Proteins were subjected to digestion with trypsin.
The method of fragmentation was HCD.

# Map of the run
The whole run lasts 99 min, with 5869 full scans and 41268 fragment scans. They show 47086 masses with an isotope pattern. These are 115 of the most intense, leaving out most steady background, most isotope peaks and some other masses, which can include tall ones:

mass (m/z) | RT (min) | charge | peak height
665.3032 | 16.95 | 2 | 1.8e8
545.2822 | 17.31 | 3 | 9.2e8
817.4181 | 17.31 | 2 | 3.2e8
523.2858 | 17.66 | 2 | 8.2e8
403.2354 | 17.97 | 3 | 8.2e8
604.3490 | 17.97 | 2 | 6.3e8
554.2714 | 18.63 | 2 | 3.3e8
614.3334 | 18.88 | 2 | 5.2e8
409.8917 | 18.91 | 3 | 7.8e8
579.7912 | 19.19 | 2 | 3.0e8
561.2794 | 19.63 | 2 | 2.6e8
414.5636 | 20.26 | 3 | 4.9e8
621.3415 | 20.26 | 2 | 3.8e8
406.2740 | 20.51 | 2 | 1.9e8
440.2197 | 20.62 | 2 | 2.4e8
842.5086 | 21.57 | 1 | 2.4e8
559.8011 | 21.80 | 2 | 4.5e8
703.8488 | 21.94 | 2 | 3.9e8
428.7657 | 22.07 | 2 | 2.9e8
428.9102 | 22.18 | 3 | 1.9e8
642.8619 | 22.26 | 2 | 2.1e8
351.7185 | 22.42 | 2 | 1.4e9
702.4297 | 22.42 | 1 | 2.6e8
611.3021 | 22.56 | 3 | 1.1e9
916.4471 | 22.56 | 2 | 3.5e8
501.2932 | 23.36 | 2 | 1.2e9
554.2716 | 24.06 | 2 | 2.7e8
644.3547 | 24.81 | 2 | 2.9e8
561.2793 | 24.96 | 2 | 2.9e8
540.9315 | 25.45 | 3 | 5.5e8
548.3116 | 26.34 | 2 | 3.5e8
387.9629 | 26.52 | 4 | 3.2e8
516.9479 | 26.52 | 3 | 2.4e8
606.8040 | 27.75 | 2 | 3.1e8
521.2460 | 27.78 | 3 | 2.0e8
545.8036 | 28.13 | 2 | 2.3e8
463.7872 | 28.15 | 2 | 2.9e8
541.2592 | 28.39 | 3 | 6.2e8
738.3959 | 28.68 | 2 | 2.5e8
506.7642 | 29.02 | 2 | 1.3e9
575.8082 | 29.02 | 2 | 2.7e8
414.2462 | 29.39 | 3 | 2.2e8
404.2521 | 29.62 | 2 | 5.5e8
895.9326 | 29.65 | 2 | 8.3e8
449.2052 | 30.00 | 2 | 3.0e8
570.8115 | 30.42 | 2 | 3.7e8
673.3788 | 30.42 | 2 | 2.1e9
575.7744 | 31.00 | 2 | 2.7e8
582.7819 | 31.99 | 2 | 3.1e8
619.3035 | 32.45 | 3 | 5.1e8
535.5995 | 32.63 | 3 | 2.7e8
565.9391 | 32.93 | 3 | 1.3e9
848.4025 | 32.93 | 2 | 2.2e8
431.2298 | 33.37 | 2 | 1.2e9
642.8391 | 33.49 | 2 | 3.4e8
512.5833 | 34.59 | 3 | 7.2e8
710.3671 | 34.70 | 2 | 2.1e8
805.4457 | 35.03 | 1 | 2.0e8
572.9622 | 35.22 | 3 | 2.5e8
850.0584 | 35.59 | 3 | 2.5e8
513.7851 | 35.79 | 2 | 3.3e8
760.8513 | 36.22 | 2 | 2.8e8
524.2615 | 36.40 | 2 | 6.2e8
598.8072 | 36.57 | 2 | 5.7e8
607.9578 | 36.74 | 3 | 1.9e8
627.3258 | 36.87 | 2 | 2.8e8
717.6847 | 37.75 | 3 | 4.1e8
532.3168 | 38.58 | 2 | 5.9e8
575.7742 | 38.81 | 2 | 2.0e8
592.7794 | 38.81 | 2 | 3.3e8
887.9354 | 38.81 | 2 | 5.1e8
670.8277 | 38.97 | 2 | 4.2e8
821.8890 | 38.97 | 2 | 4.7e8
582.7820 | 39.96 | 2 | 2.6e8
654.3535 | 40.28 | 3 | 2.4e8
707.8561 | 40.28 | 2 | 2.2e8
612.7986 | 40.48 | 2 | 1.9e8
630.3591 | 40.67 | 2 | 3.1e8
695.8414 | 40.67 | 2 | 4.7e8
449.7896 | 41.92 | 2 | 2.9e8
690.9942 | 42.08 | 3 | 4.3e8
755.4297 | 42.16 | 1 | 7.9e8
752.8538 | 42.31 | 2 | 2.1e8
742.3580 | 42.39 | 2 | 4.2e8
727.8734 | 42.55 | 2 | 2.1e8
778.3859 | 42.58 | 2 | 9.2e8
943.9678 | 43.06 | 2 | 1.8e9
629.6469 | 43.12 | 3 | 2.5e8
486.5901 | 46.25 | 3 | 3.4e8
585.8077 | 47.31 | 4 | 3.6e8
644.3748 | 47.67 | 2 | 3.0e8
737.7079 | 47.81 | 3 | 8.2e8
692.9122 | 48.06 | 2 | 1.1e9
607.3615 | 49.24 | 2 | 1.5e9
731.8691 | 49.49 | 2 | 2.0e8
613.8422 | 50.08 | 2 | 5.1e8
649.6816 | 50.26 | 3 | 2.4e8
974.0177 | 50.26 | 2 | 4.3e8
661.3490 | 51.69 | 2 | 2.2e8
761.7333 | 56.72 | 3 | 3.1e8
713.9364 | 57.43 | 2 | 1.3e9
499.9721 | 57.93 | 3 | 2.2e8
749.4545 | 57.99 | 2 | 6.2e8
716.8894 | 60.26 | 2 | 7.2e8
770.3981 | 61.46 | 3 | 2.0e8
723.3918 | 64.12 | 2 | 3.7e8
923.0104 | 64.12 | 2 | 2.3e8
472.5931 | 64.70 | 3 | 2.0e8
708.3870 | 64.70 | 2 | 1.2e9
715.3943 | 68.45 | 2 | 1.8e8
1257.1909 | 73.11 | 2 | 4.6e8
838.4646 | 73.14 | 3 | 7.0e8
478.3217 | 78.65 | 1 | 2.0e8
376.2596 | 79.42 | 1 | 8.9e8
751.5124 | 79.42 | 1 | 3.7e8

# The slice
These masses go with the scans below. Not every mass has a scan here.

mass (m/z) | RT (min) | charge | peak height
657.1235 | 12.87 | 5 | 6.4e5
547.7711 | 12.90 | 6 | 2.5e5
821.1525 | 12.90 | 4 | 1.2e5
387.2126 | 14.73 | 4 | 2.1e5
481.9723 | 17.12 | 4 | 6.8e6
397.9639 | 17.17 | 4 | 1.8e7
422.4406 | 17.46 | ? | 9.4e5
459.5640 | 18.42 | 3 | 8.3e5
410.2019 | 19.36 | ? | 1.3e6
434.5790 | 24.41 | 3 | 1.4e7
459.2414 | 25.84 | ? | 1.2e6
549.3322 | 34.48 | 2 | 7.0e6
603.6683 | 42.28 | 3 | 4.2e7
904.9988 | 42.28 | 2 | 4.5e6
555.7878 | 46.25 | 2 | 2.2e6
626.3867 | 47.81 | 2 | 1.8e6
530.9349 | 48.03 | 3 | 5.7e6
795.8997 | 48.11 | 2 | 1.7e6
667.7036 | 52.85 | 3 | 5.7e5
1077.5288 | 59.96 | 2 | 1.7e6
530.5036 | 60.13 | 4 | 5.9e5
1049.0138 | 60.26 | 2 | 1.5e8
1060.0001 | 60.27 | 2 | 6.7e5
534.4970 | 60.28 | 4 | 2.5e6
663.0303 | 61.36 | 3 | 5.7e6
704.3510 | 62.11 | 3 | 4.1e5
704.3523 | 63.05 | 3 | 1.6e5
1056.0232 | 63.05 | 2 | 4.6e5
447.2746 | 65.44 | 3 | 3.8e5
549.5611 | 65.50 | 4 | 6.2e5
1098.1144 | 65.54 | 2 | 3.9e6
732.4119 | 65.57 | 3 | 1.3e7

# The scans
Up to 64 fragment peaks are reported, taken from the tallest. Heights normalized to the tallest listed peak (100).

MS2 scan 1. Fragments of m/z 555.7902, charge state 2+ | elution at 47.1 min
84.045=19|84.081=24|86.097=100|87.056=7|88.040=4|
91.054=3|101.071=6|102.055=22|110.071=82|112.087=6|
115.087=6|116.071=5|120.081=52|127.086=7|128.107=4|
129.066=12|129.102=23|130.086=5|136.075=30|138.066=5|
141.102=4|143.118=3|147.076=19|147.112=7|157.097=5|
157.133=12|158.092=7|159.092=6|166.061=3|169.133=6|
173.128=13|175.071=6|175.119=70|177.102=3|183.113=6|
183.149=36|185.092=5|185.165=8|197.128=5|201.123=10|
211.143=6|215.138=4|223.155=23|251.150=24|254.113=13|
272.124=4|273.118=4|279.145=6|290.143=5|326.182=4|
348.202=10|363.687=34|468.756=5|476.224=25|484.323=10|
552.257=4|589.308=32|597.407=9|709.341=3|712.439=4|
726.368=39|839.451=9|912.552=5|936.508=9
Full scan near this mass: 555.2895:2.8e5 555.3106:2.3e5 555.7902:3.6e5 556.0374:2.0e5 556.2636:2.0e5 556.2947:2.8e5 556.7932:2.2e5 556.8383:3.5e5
Likeliest peptide: SSPIHIWDR
Est. probability: 99%
Close rivals: none found
What each peak is:
86.097  imm. L/I
88.040  imm. D
110.071  imm. H
112.087  imm. R-NH3
147.076  a2
157.097  internal SP-CO
158.092  y1-NH3
159.092  imm. W
175.071  b2
175.119  y1
183.149  internal PI-CO
185.092  internal SP
211.143  internal PI
223.155  internal IH-CO
251.150  internal IH
254.113  b3-H2O
272.124  b3
273.118  y2-NH3
290.143  y2
348.202  internal PIH
363.687  y5++
468.756  y7++
476.224  y3
552.257  internal HIWD
589.308  y4
709.341  y5-NH3
726.368  y5
839.451  y6
936.508  y7

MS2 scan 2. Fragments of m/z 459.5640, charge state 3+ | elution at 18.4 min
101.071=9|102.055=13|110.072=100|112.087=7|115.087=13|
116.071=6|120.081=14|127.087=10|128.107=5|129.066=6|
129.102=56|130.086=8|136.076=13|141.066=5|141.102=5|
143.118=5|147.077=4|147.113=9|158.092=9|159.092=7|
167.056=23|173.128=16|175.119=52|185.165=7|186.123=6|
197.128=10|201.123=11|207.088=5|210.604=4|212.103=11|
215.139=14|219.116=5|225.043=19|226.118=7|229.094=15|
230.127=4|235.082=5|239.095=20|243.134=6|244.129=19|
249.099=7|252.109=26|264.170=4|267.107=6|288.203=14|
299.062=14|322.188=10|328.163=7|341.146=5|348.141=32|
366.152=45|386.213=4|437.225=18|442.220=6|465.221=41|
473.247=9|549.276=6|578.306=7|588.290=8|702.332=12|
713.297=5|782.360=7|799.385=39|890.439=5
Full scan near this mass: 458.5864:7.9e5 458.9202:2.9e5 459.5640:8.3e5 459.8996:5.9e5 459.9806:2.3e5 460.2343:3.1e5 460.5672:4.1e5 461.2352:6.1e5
Likeliest peptide: HNNVIPNEHFR
Est. probability: 99%
Close rivals: none found
What each peak is:
102.055  imm. E
110.072  imm. H
112.087  imm. R-NH3
120.081  imm. F
158.092  y1-NH3
175.119  y1
212.103  internal PN
229.094  internal NN
230.127  y3++
235.082  b2-NH3
249.099  internal EH-H2O
252.109  b2
267.107  internal EH
322.188  y2
328.163  internal NNV
341.146  internal PNE
348.141  b3-H2O
366.152  b3
437.225  a4
442.220  y3-NH3
465.221  b4
578.306  b5
588.290  y4
702.332  y5
782.360  y6-NH3
799.385  y6

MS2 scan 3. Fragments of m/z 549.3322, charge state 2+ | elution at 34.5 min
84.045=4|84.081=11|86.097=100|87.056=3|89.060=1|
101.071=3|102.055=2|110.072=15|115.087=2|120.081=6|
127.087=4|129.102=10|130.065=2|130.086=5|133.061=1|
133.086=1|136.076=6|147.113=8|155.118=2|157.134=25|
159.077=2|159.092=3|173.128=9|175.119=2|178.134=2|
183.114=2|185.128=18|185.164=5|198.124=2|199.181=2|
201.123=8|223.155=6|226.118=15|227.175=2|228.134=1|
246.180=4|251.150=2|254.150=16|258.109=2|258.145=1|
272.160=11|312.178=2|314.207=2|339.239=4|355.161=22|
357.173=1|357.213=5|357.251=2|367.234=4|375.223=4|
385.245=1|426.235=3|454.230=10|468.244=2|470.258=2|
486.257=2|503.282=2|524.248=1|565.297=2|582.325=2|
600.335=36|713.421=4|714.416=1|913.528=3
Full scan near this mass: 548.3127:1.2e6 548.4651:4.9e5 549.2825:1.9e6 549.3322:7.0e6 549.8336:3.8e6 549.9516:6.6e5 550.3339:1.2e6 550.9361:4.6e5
Likeliest peptide: LASLIPQEVK
Est. probability: 99%
Close rivals: none found
What each peak is:
84.045  imm. E-H2O
84.081  imm. K-NH3
86.097  imm. L/I
101.071  imm. Q
102.055  imm. E
129.102  y1-H2O
130.086  y1-NH3
147.113  y1
157.134  a2
159.077  internal AS
173.128  internal SL-CO
183.114  internal SL-H2O
185.128  b2
198.124  internal PQ-CO
199.181  internal LI-CO
201.123  internal SL
226.118  internal PQ
227.175  internal LI
246.180  y2
254.150  b3-H2O
258.109  internal QE
272.160  b3
314.207  internal SLI
355.161  internal PQE
357.213  y6++
357.251  a4
367.234  b4-H2O
375.223  y3
385.245  b4
454.230  internal PQEV
468.244  internal IPQE
486.257  y4-NH3
503.282  y4
582.325  y5-H2O
600.335  y5
713.421  y6
913.528  y8

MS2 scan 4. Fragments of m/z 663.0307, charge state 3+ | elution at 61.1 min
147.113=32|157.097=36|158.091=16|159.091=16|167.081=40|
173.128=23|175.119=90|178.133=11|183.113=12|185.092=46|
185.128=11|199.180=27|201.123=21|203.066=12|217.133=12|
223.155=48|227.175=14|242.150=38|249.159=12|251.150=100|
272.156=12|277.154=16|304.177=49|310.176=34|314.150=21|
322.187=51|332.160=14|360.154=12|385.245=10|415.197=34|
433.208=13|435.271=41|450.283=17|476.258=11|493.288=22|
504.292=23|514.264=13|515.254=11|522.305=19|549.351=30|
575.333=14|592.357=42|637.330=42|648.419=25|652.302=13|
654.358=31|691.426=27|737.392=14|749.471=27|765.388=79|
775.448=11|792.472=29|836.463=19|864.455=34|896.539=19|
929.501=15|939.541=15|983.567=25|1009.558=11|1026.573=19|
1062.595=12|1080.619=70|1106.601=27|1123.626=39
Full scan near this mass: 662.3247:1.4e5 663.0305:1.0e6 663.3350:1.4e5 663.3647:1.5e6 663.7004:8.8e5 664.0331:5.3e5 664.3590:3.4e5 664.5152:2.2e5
Likeliest peptide: HLALSDQVPSFTVVFK[Carbamyl]R
Est. probability: 90%
Close rivals: none found
What each peak is:
157.097  internal PS-CO
158.091  y1-NH3
167.081  internal PS-H2O
173.128  internal LS-CO
175.119  y1
183.113  internal LS-H2O
185.092  internal PS
185.128  internal LA
201.123  internal LS
203.066  internal SD
223.155  a2
251.150  b2
304.177  b3-H2O
314.150  internal PSF-H2O
322.187  b3
332.160  internal PSF
385.245  internal LALS
433.208  internal PSFT
435.271  b4
476.258  y3-NH3
493.288  y3
504.292  b5-H2O
522.305  b5
575.333  y4-NH3
592.357  y4
637.330  b6
691.426  y5
737.392  a7
765.388  b7
775.448  y6-NH3
792.472  y6
836.463  a8
864.455  b8
939.541  y7
1026.573  y8
1106.601  y9-NH3
1123.626  y9

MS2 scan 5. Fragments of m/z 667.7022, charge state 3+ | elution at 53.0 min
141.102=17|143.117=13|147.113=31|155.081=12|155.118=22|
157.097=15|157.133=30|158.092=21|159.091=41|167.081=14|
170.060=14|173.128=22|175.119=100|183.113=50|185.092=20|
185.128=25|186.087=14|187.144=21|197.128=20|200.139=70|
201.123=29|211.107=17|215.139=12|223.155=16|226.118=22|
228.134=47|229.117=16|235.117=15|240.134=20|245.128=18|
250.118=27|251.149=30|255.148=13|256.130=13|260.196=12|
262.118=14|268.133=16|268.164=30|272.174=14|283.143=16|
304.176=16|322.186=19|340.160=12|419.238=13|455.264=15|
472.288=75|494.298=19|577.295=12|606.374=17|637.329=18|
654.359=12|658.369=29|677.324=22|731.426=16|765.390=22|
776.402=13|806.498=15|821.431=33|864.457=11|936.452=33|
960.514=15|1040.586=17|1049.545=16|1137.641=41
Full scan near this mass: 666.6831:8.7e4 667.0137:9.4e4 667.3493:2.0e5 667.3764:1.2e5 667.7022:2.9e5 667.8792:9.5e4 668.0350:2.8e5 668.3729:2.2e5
Against scan 4, the neutral mass is about 14.01 Da heavier. Recurring here: that scan's b2, b3, b6, b7, b8 and y1. Shifted by that mass: scan 4's y4 to 606.374, y8 to 1040.586, y9 to 1137.641.
Likeliest peptide: HLALSDQVPSFTVVFK[Carbamidomethyl]R
Est. probability: 70%
Close rivals: none found
What each peak is:
158.092  y1-NH3
175.119  y1
223.155  a2
251.149  b2
304.176  b3-H2O
322.186  b3
606.374  y4
637.329  b6
765.390  b7
821.431  b15++
864.457  b8
1040.586  y8
1137.641  y9

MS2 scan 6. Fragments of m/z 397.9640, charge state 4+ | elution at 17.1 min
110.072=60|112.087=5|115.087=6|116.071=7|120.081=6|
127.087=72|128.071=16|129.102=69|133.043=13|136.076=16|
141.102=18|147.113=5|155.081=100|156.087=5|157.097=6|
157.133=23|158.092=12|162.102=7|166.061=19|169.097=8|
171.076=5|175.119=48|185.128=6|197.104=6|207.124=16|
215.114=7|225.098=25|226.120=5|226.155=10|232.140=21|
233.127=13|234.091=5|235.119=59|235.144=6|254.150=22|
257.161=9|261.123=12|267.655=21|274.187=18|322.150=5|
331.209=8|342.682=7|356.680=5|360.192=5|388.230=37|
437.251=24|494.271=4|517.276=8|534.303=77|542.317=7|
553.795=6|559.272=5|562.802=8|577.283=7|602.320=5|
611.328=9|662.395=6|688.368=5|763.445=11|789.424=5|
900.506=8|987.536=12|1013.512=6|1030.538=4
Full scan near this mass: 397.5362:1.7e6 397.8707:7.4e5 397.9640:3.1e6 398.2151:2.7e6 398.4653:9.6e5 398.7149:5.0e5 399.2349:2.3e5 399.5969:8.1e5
Likeliest peptide: none found

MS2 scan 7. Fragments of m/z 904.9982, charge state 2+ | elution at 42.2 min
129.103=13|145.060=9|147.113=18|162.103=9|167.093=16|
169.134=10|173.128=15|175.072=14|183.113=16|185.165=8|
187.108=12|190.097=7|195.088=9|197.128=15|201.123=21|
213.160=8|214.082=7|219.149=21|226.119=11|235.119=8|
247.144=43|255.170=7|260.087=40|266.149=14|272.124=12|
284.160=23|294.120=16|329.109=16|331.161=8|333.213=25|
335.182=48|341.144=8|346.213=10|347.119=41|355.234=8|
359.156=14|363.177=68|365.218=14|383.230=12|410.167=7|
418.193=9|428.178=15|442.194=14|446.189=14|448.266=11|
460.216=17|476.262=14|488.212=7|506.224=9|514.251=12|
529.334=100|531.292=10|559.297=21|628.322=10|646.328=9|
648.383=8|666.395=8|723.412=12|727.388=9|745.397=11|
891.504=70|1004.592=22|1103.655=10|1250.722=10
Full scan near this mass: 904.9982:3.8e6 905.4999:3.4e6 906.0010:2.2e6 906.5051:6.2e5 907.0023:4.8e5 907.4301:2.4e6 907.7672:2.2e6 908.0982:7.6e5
Likeliest peptide: LSSGDVFVIPAGHPVSVK
Est. probability: 99%
Close rivals: none found
What each peak is:
129.103  y1-H2O
147.113  y1
173.128  a2
183.113  b2-H2O
201.123  b2
226.119  internal PAG
260.087  internal SGD
266.149  internal PVS-H2O
272.124  internal GDV
284.160  internal PVS
333.213  y3
346.213  internal VFV
347.119  internal SSGD
359.156  internal SGDV
363.177  internal PAGH
383.230  internal PVSV
442.194  b5-H2O
529.334  y5
559.297  internal PAGHPV
648.383  y6-H2O
666.395  y6
723.412  y7
891.504  y9
1004.592  y10
1103.655  y11
1250.722  y12

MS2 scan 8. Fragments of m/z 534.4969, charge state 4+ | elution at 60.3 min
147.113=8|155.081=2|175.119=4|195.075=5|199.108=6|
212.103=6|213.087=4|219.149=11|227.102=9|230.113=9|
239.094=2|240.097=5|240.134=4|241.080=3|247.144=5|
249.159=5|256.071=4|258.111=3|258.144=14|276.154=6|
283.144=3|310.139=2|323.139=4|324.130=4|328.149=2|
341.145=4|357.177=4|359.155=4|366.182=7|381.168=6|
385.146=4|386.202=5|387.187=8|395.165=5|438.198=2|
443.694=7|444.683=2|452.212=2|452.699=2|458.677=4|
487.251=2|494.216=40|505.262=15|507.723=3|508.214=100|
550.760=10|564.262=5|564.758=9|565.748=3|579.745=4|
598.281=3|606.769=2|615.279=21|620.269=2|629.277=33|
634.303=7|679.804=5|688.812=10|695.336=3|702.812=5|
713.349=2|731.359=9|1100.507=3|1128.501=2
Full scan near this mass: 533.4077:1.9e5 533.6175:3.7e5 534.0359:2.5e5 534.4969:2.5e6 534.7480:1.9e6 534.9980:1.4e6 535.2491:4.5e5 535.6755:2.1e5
Likeliest peptide: VFYLGGNPEIEFPETQEK with a calcium ion in place of two protons (+37.947 Da) (unlocalised)
Est. probability: 40%
Close rivals: none found
What each peak is:
147.113  y1
219.149  a2
247.144  b2
258.144  y2-H2O
276.154  y2
310.139  internal PET-H2O
328.149  internal PET
341.145  internal ETQ-H2O
357.177  y6-H2O++
359.155  internal ETQ
366.182  y6++
386.202  y3-H2O
387.187  y3-NH3
487.251  y4-H2O
505.262  y4
634.303  y5
713.349  y6-H2O
731.359  y6
1100.507  a10
1128.501  b10

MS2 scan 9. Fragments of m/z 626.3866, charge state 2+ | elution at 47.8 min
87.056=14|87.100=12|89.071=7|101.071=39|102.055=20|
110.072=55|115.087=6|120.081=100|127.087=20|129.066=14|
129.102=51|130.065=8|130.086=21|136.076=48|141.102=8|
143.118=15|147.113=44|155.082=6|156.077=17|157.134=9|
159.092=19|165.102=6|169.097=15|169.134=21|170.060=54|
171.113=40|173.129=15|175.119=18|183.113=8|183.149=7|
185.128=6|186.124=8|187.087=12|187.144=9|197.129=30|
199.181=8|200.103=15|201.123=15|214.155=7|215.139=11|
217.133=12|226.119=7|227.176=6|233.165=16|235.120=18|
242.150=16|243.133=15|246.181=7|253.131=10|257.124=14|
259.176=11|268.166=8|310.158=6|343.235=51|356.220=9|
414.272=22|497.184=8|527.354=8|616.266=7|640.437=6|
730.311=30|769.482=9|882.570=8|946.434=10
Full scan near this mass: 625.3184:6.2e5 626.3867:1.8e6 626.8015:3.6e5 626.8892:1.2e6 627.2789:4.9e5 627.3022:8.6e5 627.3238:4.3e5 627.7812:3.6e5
Likeliest peptide: LGAQLEILAPVK
Est. probability: 99%
Close rivals: none found
What each peak is:
101.071  imm. Q
102.055  imm. E
129.102  y1-H2O
130.086  y1-NH3
143.118  a2
147.113  y1
171.113  b2
214.155  a3
242.150  b3
246.181  y2
257.124  internal GAQ
268.166  internal APV
343.235  y3
356.220  internal LEI
414.272  y4
527.354  y5
640.437  y6
769.482  y7
882.570  y8

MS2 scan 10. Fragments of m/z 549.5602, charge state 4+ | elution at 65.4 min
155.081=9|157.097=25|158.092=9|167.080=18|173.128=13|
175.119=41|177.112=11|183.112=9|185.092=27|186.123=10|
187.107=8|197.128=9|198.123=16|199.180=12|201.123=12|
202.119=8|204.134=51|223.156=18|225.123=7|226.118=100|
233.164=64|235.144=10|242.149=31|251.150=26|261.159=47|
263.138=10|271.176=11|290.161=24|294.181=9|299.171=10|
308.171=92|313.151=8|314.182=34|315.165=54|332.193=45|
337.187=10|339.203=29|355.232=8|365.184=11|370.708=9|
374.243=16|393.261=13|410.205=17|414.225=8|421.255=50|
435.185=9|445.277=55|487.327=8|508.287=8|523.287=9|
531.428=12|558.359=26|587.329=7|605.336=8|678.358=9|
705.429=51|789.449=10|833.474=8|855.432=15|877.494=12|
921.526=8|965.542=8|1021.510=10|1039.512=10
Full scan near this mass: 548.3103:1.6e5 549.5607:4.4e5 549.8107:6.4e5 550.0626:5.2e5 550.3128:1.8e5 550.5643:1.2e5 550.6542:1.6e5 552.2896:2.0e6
Likeliest peptide: GLHLPSYSPSPQLIFIIQGK
Est. probability: 99%
Close rivals: none found
What each peak is:
186.123  y2-H2O
187.107  y2-NH3
204.134  y2
290.161  b3-H2O
299.171  internal IQG
308.171  b3
313.151  internal SPQ
314.182  y3-H2O
315.165  y3-NH3
332.193  y3
339.203  internal PQL
355.232  internal QLI
374.243  internal LIF
393.261  a4
410.205  internal PSPQ
421.255  b4
435.185  internal PSYS
445.277  y4
487.327  internal LIFI
523.287  internal PSPQL
558.359  y5
587.329  b6-H2O
605.336  b6
705.429  y6
855.432  b8
1021.510  b10-H2O
1039.512  b10

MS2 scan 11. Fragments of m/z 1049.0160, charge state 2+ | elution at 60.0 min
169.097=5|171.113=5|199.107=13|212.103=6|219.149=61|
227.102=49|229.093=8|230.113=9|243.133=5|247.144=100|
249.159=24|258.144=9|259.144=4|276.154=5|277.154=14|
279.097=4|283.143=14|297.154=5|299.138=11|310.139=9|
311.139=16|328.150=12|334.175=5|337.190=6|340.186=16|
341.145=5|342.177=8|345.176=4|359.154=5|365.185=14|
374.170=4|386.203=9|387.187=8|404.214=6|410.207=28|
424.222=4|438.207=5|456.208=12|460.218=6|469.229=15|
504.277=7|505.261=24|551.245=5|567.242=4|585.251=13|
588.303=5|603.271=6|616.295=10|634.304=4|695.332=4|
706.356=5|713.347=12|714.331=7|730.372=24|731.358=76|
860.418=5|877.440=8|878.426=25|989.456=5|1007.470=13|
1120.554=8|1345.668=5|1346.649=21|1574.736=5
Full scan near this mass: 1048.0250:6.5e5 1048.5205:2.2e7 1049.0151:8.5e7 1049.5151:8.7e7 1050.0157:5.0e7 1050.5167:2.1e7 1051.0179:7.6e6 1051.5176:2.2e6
Likeliest peptide: VFYLGGNPEIEFPETQEK
Est. probability: 99%
Close rivals: none found
What each peak is:
171.113  internal LG
199.107  internal PE-CO
212.103  internal NP
219.149  a2
227.102  internal PE
229.093  internal GGN
230.113  internal TQ
243.133  internal EI
247.144  b2
249.159  internal YL-CO
258.144  y2-H2O
276.154  y2
277.154  internal YL
283.143  internal FY-CO
310.139  internal PET-H2O
311.139  internal FY
328.150  internal PET
334.175  internal YLG
340.186  internal PEI
341.145  internal NPE
342.177  internal LGGN
359.154  internal ETQ
374.170  internal EFP
386.203  y3-H2O
387.187  y3-NH3
404.214  y3
410.207  b3
424.222  internal FYL
456.208  internal PETQ
469.229  internal PEIE
505.261  y4
585.251  internal PETQE
616.295  y5-H2O
634.304  y5
713.347  y6-H2O
714.331  y6-NH3
731.358  y6
860.418  y7-H2O
878.426  y7
989.456  y8-H2O
1007.470  y8
1120.554  y9
1346.649  y11
1574.736  y14

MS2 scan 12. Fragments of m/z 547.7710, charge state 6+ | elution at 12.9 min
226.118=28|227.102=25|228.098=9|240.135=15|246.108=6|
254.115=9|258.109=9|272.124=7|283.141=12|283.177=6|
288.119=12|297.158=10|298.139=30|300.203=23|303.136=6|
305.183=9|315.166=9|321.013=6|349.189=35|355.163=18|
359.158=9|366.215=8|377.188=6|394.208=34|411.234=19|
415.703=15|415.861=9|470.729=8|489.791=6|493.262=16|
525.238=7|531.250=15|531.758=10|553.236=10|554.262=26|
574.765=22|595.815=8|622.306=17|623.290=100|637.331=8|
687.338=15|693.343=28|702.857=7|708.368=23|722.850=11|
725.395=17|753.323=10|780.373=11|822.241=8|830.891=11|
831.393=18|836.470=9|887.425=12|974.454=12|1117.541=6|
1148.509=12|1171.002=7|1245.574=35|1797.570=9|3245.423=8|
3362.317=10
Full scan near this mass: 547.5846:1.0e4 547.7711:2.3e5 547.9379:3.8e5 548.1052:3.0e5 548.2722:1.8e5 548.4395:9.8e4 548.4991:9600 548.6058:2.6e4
Likeliest peptide: KGPQPEAKPAEGSSGTVTDAKPSSSGHAETSSAK
Est. probability: 99%
Close rivals: none found
What each peak is:
226.118  internal PQ
227.102  internal PE
228.098  internal SGT-H2O
246.108  internal SGT
254.115  internal PSS-H2O
258.109  internal AEG
272.124  internal PSS
283.141  internal GPQ
283.177  b3
288.119  internal TDA
298.139  internal PEA
305.183  y3
315.166  internal DAK
355.163  internal QPE
359.158  internal PSSS
394.208  b4-NH3
411.234  b4
415.703  y8++
415.861  y13+++
493.262  y5
531.250  y11++
553.236  internal PSSSGH
554.262  y17+++
574.765  y12++
595.815  b12++
622.306  y6
623.290  y13++
637.331  b6
687.338  y14++
693.343  y7
708.368  b7
722.850  y15++
780.373  y16++
830.891  y17++
831.393  y17++ isotope
836.470  b8
887.425  y9
974.454  y10
1148.509  y12
1245.574  y13

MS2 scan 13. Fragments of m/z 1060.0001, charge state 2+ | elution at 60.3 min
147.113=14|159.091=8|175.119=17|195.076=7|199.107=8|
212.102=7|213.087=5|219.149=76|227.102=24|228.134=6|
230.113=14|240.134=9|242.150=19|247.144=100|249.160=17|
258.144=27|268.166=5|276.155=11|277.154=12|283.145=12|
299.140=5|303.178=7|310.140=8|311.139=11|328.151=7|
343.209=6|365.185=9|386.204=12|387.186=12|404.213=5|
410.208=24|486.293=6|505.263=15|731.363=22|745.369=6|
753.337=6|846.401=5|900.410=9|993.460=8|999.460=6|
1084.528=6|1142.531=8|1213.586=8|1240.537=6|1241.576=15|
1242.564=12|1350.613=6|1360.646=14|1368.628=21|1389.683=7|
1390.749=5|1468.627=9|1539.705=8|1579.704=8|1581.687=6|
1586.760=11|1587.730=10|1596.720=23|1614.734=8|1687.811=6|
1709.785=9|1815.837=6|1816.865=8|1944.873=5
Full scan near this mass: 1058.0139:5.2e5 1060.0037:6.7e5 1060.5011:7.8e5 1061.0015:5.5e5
Against scan 11, this peptide measures about 21.97 Da heavier. Recurring here: scan 11's b2, b3, y2, y3, y4 and y6. Moved by the same mass: scan 11's y9 to 1142.531, y11 to 1368.628, y14 to 1596.720.
Likeliest peptide: VFYLGGNPEIEFPETQEK plus a sodium ion in place of a proton (+21.982 Da), site not determined
Est. probability: 90%
Close rivals: none found
What each peak is:
147.113  y1
199.107  internal PE-CO
212.102  internal NP
219.149  a2
227.102  internal PE
228.134  internal LGG
230.113  internal TQ
247.144  b2
249.160  internal YL-CO
258.144  y2-H2O
276.155  y2
277.154  internal YL
283.145  internal FY-CO
310.140  internal PET-H2O
311.139  internal FY
328.151  internal PET
386.204  y3-H2O
387.186  y3-NH3
404.213  y3
410.208  b3
505.263  y4
731.363  y6
846.401  y15-H2O++
1142.531  y9
1213.586  a11
1241.576  b11
1350.613  y11-H2O
1368.628  y11
1539.705  y13
1579.704  y14-NH3
1586.760  a14
1596.720  y14
1614.734  b14
1709.785  y15

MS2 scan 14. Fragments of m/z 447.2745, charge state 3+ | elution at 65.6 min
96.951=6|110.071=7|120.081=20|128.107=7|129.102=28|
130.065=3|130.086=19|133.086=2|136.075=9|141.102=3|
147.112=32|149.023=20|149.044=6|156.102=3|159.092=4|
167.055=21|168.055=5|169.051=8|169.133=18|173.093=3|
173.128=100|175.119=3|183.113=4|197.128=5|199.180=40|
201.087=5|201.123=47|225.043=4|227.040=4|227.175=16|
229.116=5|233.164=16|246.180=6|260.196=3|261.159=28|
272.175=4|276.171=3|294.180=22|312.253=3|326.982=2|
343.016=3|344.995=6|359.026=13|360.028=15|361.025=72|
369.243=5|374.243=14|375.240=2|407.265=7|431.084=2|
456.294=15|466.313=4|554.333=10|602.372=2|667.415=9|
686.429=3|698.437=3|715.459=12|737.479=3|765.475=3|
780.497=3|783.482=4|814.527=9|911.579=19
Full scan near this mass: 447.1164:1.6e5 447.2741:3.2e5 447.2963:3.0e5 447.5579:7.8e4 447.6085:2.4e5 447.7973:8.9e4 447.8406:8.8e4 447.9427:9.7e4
Likeliest peptide: SLDLPVLRWLK
Est. probability: 99%
Close rivals: none found
What each peak is:
129.102  y1-H2O
130.086  y1-NH3
147.112  y1
159.092  imm. W
173.128  a2
183.113  b2-H2O
201.123  b2
260.196  y2
456.294  y7++
466.313  internal PVLR
602.372  y4
698.437  y5-NH3
715.459  y5
765.475  internal PVLRWL
814.527  y6
911.579  y7

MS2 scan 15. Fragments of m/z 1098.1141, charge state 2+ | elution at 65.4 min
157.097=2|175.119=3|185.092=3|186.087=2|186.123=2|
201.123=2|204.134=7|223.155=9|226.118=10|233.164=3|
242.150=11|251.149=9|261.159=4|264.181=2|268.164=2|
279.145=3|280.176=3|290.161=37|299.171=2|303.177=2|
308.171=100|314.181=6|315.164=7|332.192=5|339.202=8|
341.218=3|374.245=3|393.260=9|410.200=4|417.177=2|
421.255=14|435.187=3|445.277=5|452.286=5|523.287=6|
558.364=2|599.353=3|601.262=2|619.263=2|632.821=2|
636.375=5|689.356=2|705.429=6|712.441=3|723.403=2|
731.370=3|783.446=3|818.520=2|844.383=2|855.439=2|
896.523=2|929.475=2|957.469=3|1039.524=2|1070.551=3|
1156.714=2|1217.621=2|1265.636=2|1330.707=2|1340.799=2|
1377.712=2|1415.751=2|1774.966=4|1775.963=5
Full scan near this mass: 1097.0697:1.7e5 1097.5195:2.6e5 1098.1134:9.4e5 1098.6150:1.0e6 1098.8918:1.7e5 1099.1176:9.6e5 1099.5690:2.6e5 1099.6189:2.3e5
The same neutral mass as scan 10, in a different charge state and at about the same time. Recurring here: scan 10's b4, b8, b10, y2, y3, y4, y5 and y6.
Likeliest peptide: GLHLPSYSPSPQLIFIIQGK
Est. probability: 99%
Close rivals: none found
What each peak is:
157.097  internal PS-CO
185.092  internal PS
186.087  internal QG
186.123  y2-H2O
204.134  y2
223.155  internal LH-CO
226.118  internal PQ
233.164  internal IF-CO
242.150  internal QL
251.149  internal LH
261.159  internal IF
280.176  a3
290.161  b3-H2O
299.171  internal IQG
308.171  b3
314.181  y3-H2O
315.164  y3-NH3
332.192  y3
339.202  internal PQL
374.245  internal LIF
393.260  a4
421.255  b4
435.187  internal PSYS
445.277  y4
452.286  internal PQLI
523.287  internal PSPQL
558.364  y5
599.353  internal PQLIF
632.821  b12++
636.375  internal PSPQLI
689.356  b13++
705.429  y6
712.441  internal PQLIFI
818.520  y7
855.439  b8
1039.524  b10
1156.714  y10
1340.799  y12
1377.712  b13
1774.966  y16
1775.963  y16 isotope

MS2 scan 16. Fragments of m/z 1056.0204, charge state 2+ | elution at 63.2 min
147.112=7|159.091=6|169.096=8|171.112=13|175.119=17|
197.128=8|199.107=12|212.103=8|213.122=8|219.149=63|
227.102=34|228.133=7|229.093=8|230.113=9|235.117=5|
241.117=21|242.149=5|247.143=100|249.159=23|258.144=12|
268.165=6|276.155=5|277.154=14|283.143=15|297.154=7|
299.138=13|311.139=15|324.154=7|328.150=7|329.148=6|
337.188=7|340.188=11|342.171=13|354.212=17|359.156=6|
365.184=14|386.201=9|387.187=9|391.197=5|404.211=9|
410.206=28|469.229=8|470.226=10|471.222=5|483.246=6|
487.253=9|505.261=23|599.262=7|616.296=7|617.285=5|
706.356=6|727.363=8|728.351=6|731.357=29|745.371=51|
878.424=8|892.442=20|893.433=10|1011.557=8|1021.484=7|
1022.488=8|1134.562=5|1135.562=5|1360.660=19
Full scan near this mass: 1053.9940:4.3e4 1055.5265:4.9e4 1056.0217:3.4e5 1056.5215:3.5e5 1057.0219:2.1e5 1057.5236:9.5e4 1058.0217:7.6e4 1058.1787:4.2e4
Relative to scan 11, the neutral mass is about 14.01 Da heavier. Shared peaks include scan 11's b2, b3, y2, y3 and y4. Moved by the same mass: that scan's y6 to 745.371, y7 to 892.442, y8 to 1021.484, y9 to 1134.562, y11 to 1360.660.
Likeliest peptide: VFYLGGNPEIEFPE[Methyl]TQEK
Est. probability: 85%
Close rivals: none found
What each peak is:
147.112  y1
171.112  internal LG
199.107  internal PE-CO
212.103  internal NP
213.122  internal PE[Methyl]-CO
219.149  a2
227.102  internal PE
228.133  internal LGG
229.093  internal GGN
230.113  internal TQ
241.117  internal PE[Methyl]
247.143  b2
249.159  internal YL-CO
258.144  y2-H2O
276.155  y2
277.154  internal YL
283.143  internal FY-CO
311.139  internal FY
340.188  internal PEI
359.156  internal TQE
386.201  y3-H2O
387.187  y3-NH3
391.197  internal YLGG
404.211  y3
410.206  b3
469.229  internal PEIE
470.226  internal PE[Methyl]TQ
487.253  y4-H2O
505.261  y4
599.262  internal PE[Methyl]TQE
616.296  internal PEIEF
727.363  y6-H2O
728.351  y6-NH3
745.371  y6
892.442  y7
1021.484  y8
1022.488  y8 isotope
1134.562  y9
1135.562  y9 isotope
1360.660  y11

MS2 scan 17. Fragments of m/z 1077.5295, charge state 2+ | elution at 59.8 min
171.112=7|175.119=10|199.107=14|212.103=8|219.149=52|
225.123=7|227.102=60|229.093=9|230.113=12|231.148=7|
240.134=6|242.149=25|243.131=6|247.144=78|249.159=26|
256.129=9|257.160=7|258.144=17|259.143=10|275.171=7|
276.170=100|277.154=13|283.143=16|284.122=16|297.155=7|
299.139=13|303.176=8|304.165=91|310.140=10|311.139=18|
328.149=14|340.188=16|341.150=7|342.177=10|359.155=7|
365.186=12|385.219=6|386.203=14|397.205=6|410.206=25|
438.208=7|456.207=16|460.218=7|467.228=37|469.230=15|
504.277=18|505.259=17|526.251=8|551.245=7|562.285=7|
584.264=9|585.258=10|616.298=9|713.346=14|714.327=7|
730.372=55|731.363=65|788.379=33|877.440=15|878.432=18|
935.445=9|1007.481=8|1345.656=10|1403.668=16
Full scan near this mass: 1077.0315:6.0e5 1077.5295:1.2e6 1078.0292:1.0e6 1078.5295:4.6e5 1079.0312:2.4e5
Likeliest peptide: VFYLGGNPE[Carbamidomethyl]IEFPETQEK
Est. probability: 20%
Close rivals: [Carbamidomethyl]-VFYLGGNPEIEFPETQEK - 15%
The fragments leave the site open.
What each peak is (best match):
219.149  a2
229.093  internal GGN
247.144  b2
258.144  y2-H2O
310.140  internal PET-H2O
328.149  internal PET
342.177  internal LGGN
359.155  internal ETQ
386.203  y3-H2O
397.205  internal PE[Carbamidomethyl]I
410.206  b3
456.207  internal PETQ
505.259  y4
526.251  internal PE[Carbamidomethyl]IE
616.298  y5-H2O
713.346  y6-H2O
714.327  y6-NH3
731.363  y6
878.432  y7
1007.481  y8
1403.668  y11

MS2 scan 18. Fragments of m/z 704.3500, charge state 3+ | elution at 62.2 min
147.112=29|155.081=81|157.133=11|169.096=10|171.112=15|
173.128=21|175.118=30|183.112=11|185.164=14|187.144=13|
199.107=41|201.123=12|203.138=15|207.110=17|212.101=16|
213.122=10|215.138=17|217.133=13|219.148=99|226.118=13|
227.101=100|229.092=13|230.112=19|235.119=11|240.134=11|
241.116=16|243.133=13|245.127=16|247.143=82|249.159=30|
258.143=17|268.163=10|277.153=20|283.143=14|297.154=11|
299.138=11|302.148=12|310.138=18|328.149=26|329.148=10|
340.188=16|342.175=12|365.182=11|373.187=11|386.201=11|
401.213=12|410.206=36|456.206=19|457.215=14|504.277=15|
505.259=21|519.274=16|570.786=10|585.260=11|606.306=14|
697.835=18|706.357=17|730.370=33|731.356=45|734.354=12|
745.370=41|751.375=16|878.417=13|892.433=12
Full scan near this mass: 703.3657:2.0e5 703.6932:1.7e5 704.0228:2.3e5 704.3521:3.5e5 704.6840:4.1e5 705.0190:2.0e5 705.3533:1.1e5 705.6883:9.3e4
Likeliest peptide: VFYLGGNPEIEFPE[Methyl]TQEK
Est. probability: 30%
Close rivals: none found
What each peak is:
147.112  y1
219.148  a2
229.092  internal GGN
247.143  b2
258.143  y2-H2O
340.188  internal PEI
342.175  internal LGGN
373.187  y6++
386.201  y3-H2O
410.206  b3
505.259  y4
734.354  b7-NH3
745.370  y6
751.375  b7
892.433  y7

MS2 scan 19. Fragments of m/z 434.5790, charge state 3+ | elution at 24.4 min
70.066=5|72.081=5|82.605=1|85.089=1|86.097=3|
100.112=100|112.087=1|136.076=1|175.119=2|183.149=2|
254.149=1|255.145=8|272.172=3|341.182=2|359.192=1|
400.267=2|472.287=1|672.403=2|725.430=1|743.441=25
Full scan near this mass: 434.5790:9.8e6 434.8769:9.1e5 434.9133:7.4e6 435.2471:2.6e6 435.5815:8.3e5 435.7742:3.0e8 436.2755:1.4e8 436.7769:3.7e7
Likeliest peptide: VNYPIISDPKR
Est. probability: 55%
Close rivals: none found
What each peak is:
70.066  imm. P
72.081  imm. V
86.097  imm. L/I
112.087  imm. R-NH3
136.076  imm. Y
175.119  y1
400.267  y3

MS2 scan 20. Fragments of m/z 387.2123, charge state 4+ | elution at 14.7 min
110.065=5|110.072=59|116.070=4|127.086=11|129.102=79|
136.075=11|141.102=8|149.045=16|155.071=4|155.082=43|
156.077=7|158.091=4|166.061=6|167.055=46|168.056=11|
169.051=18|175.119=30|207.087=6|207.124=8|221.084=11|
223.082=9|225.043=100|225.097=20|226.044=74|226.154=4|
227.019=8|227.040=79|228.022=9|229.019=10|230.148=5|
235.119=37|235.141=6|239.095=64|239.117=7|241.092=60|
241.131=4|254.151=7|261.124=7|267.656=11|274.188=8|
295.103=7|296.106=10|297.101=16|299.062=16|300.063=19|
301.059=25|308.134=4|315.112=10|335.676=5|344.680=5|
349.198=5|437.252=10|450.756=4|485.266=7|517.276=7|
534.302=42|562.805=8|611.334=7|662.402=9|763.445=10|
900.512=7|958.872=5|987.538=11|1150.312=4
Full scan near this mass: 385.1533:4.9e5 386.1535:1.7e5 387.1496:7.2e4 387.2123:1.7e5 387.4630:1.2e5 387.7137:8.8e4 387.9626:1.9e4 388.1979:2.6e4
Likeliest peptide: APGVPHSHTKPYVR
Est. probability: 99%
Close rivals: none found
What each peak is:
110.072  imm. H
136.075  imm. Y
141.102  a2
158.091  y1-NH3
175.119  y1
254.151  internal PGV
267.656  y4++
274.188  y2
437.252  y3
450.756  y7++
485.266  y8-H2O++
517.276  y4-NH3
534.302  y4
562.805  y9++
611.334  y10++
662.402  y5
763.445  y6
900.512  y7
987.538  y8

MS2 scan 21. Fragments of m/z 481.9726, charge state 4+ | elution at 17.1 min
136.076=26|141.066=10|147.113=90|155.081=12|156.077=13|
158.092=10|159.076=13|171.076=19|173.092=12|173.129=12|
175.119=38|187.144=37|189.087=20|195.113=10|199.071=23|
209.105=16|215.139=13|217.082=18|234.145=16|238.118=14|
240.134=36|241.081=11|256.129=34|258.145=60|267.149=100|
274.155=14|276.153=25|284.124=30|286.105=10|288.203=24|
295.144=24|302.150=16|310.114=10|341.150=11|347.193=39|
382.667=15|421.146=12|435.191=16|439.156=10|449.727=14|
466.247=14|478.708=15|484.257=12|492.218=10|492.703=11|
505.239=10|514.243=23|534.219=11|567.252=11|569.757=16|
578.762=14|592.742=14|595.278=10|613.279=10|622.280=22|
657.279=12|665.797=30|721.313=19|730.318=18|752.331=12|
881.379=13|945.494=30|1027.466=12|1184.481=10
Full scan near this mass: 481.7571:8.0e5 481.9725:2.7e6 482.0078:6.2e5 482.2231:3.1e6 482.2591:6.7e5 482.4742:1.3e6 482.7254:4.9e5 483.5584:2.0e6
Likeliest peptide: FFK[Carbamyl]ESSEEEREHAEK
Est. probability: 70%
Close rivals: [Carbamyl]-FFKESSEEEREHAEK - 20%
The fragments leave the site open.
What each peak is (best match):
147.113  y1
189.087  internal ES-CO
199.071  internal ES-H2O
209.105  internal HA
217.082  internal ES
258.145  y2-H2O
267.149  a2
276.153  y2
295.144  b2
347.193  y3
449.727  y7++
466.247  b3
484.257  y4
505.239  y8-H2O++
514.243  y8++
569.757  y9-H2O++
578.762  y9++
595.278  b4
613.279  y10-H2O++
622.280  y10++
657.279  y11-NH3++
665.797  y11++
721.313  b11++
730.318  y12++
752.331  b6-NH3
881.379  b7-NH3
1027.466  y8

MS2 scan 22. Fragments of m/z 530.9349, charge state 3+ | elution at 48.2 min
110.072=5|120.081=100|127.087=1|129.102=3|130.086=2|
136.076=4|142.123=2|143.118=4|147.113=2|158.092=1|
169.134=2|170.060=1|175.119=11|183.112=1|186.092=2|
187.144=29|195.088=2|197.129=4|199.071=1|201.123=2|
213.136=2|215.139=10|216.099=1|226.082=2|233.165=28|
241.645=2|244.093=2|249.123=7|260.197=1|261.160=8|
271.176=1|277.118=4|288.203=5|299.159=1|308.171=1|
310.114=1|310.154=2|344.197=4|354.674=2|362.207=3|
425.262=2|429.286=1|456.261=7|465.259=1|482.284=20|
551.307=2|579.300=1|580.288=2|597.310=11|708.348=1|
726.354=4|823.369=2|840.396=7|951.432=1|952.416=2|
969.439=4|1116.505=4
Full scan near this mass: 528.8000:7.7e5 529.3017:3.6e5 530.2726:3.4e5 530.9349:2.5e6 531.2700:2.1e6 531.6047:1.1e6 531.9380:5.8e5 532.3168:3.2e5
Likeliest peptide: FLTLFENEN[Deamidated]GHIR
Est. probability: 99%
Close rivals: none found
What each peak is:
110.072  imm. H
120.081  imm. F
158.092  y1-NH3
175.119  y1
187.144  internal LT-CO
195.088  internal GH
197.129  internal LT-H2O
213.136  y3++
215.139  internal LT
216.099  internal EN-CO
226.082  internal EN-H2O
233.165  a2
241.645  y4++
244.093  internal EN
249.123  internal FE-CO
261.160  b2
271.176  y2-NH3
277.118  internal FE
288.203  y2
299.159  y5++
308.171  internal GHI
310.114  internal N[Deamidated]GH
344.197  b3-H2O
354.674  y6-H2O++
362.207  b3
425.262  y3
465.259  y4-NH3
482.284  y4
580.288  y5-NH3
597.310  y5
708.348  y6-H2O
726.354  y6
823.369  y7-NH3
840.396  y7
951.432  y8-H2O
952.416  y8-NH3
969.439  y8
1116.505  y9

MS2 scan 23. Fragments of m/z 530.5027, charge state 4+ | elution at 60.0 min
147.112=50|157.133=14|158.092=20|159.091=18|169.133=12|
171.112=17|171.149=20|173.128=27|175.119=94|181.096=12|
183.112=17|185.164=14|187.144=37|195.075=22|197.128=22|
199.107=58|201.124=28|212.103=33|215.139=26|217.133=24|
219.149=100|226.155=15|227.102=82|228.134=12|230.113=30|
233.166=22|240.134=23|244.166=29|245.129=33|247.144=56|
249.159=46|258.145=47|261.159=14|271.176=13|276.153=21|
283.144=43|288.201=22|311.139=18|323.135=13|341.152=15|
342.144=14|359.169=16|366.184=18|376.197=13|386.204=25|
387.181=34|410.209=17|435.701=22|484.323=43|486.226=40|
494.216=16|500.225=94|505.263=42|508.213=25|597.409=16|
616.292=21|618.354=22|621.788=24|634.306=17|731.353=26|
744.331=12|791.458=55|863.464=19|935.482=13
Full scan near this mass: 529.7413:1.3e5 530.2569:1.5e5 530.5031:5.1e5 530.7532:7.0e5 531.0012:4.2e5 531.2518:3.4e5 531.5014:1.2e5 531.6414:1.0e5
Likeliest peptide: VFYLGGNPEIEFPETQEK with a sodium ion in place of a proton (+21.982 Da) (unlocalised)
Est. probability: 40%
Close rivals: none found
What each peak is:
147.112  y1
219.149  a2
228.134  internal LGG
247.144  b2
258.145  y2-H2O
276.153  y2
366.184  y6++
386.204  y3-H2O
387.181  y3-NH3
410.209  b3
505.263  y4
616.292  y5-H2O
634.306  y5
731.353  y6

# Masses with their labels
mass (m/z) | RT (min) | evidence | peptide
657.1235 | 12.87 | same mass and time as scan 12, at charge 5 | KGPQPEAKPAEGSSGTVTDAKPSSSGHAETSSAK
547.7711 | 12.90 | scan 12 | KGPQPEAKPAEGSSGTVTDAKPSSSGHAETSSAK
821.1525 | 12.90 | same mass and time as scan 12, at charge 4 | KGPQPEAKPAEGSSGTVTDAKPSSSGHAETSSAK
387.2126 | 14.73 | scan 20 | APGVPHSHTKPYVR
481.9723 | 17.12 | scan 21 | FFK[Carbamyl]ESSEEEREHAEK (site uncertain)
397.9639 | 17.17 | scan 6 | unassigned
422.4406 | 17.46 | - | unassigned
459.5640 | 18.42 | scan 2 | HNNVIPNEHFR
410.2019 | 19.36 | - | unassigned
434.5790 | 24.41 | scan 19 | VNYPIISDPKR (uncertain)
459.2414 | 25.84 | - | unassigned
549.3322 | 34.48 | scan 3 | LASLIPQEVK
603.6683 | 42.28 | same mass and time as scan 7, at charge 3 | LSSGDVFVIPAGHPVSVK
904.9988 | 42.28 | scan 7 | LSSGDVFVIPAGHPVSVK
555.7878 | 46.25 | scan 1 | SSPIHIWDR
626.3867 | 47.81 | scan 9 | LGAQLEILAPVK
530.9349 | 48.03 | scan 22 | FLTLFENEN[Deamidated]GHIR
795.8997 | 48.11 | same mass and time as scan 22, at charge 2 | FLTLFENEN[Deamidated]GHIR
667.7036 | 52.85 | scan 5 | HLALSDQVPSFTVVFK[Carbamidomethyl]R (uncertain)
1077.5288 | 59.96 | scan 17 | VFYLGGNPE[Carbamidomethyl]IEFPETQEK (only a guess)
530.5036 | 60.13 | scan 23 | VFYLGGNPEIEFPETQEK plus a sodium ion in place of a proton (+21.982 Da), site not determined (only a guess)
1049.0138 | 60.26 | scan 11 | VFYLGGNPEIEFPETQEK
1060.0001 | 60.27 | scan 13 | VFYLGGNPEIEFPETQEK + a sodium ion in place of a proton (+21.982 Da) (site open)
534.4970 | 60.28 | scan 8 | VFYLGGNPEIEFPETQEK with a calcium ion in place of two protons (+37.947 Da); the site is not settled (only a guess)
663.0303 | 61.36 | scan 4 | HLALSDQVPSFTVVFK[Carbamyl]R
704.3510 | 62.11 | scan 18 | VFYLGGNPEIEFPE[Methyl]TQEK (only a guess)
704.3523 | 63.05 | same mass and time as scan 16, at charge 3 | VFYLGGNPEIEFPE[Methyl]TQEK
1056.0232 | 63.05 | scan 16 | VFYLGGNPEIEFPE[Methyl]TQEK
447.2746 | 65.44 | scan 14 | SLDLPVLRWLK
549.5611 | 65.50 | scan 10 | GLHLPSYSPSPQLIFIIQGK
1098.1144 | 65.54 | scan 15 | GLHLPSYSPSPQLIFIIQGK
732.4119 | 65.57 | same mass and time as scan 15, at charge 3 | GLHLPSYSPSPQLIFIIQGK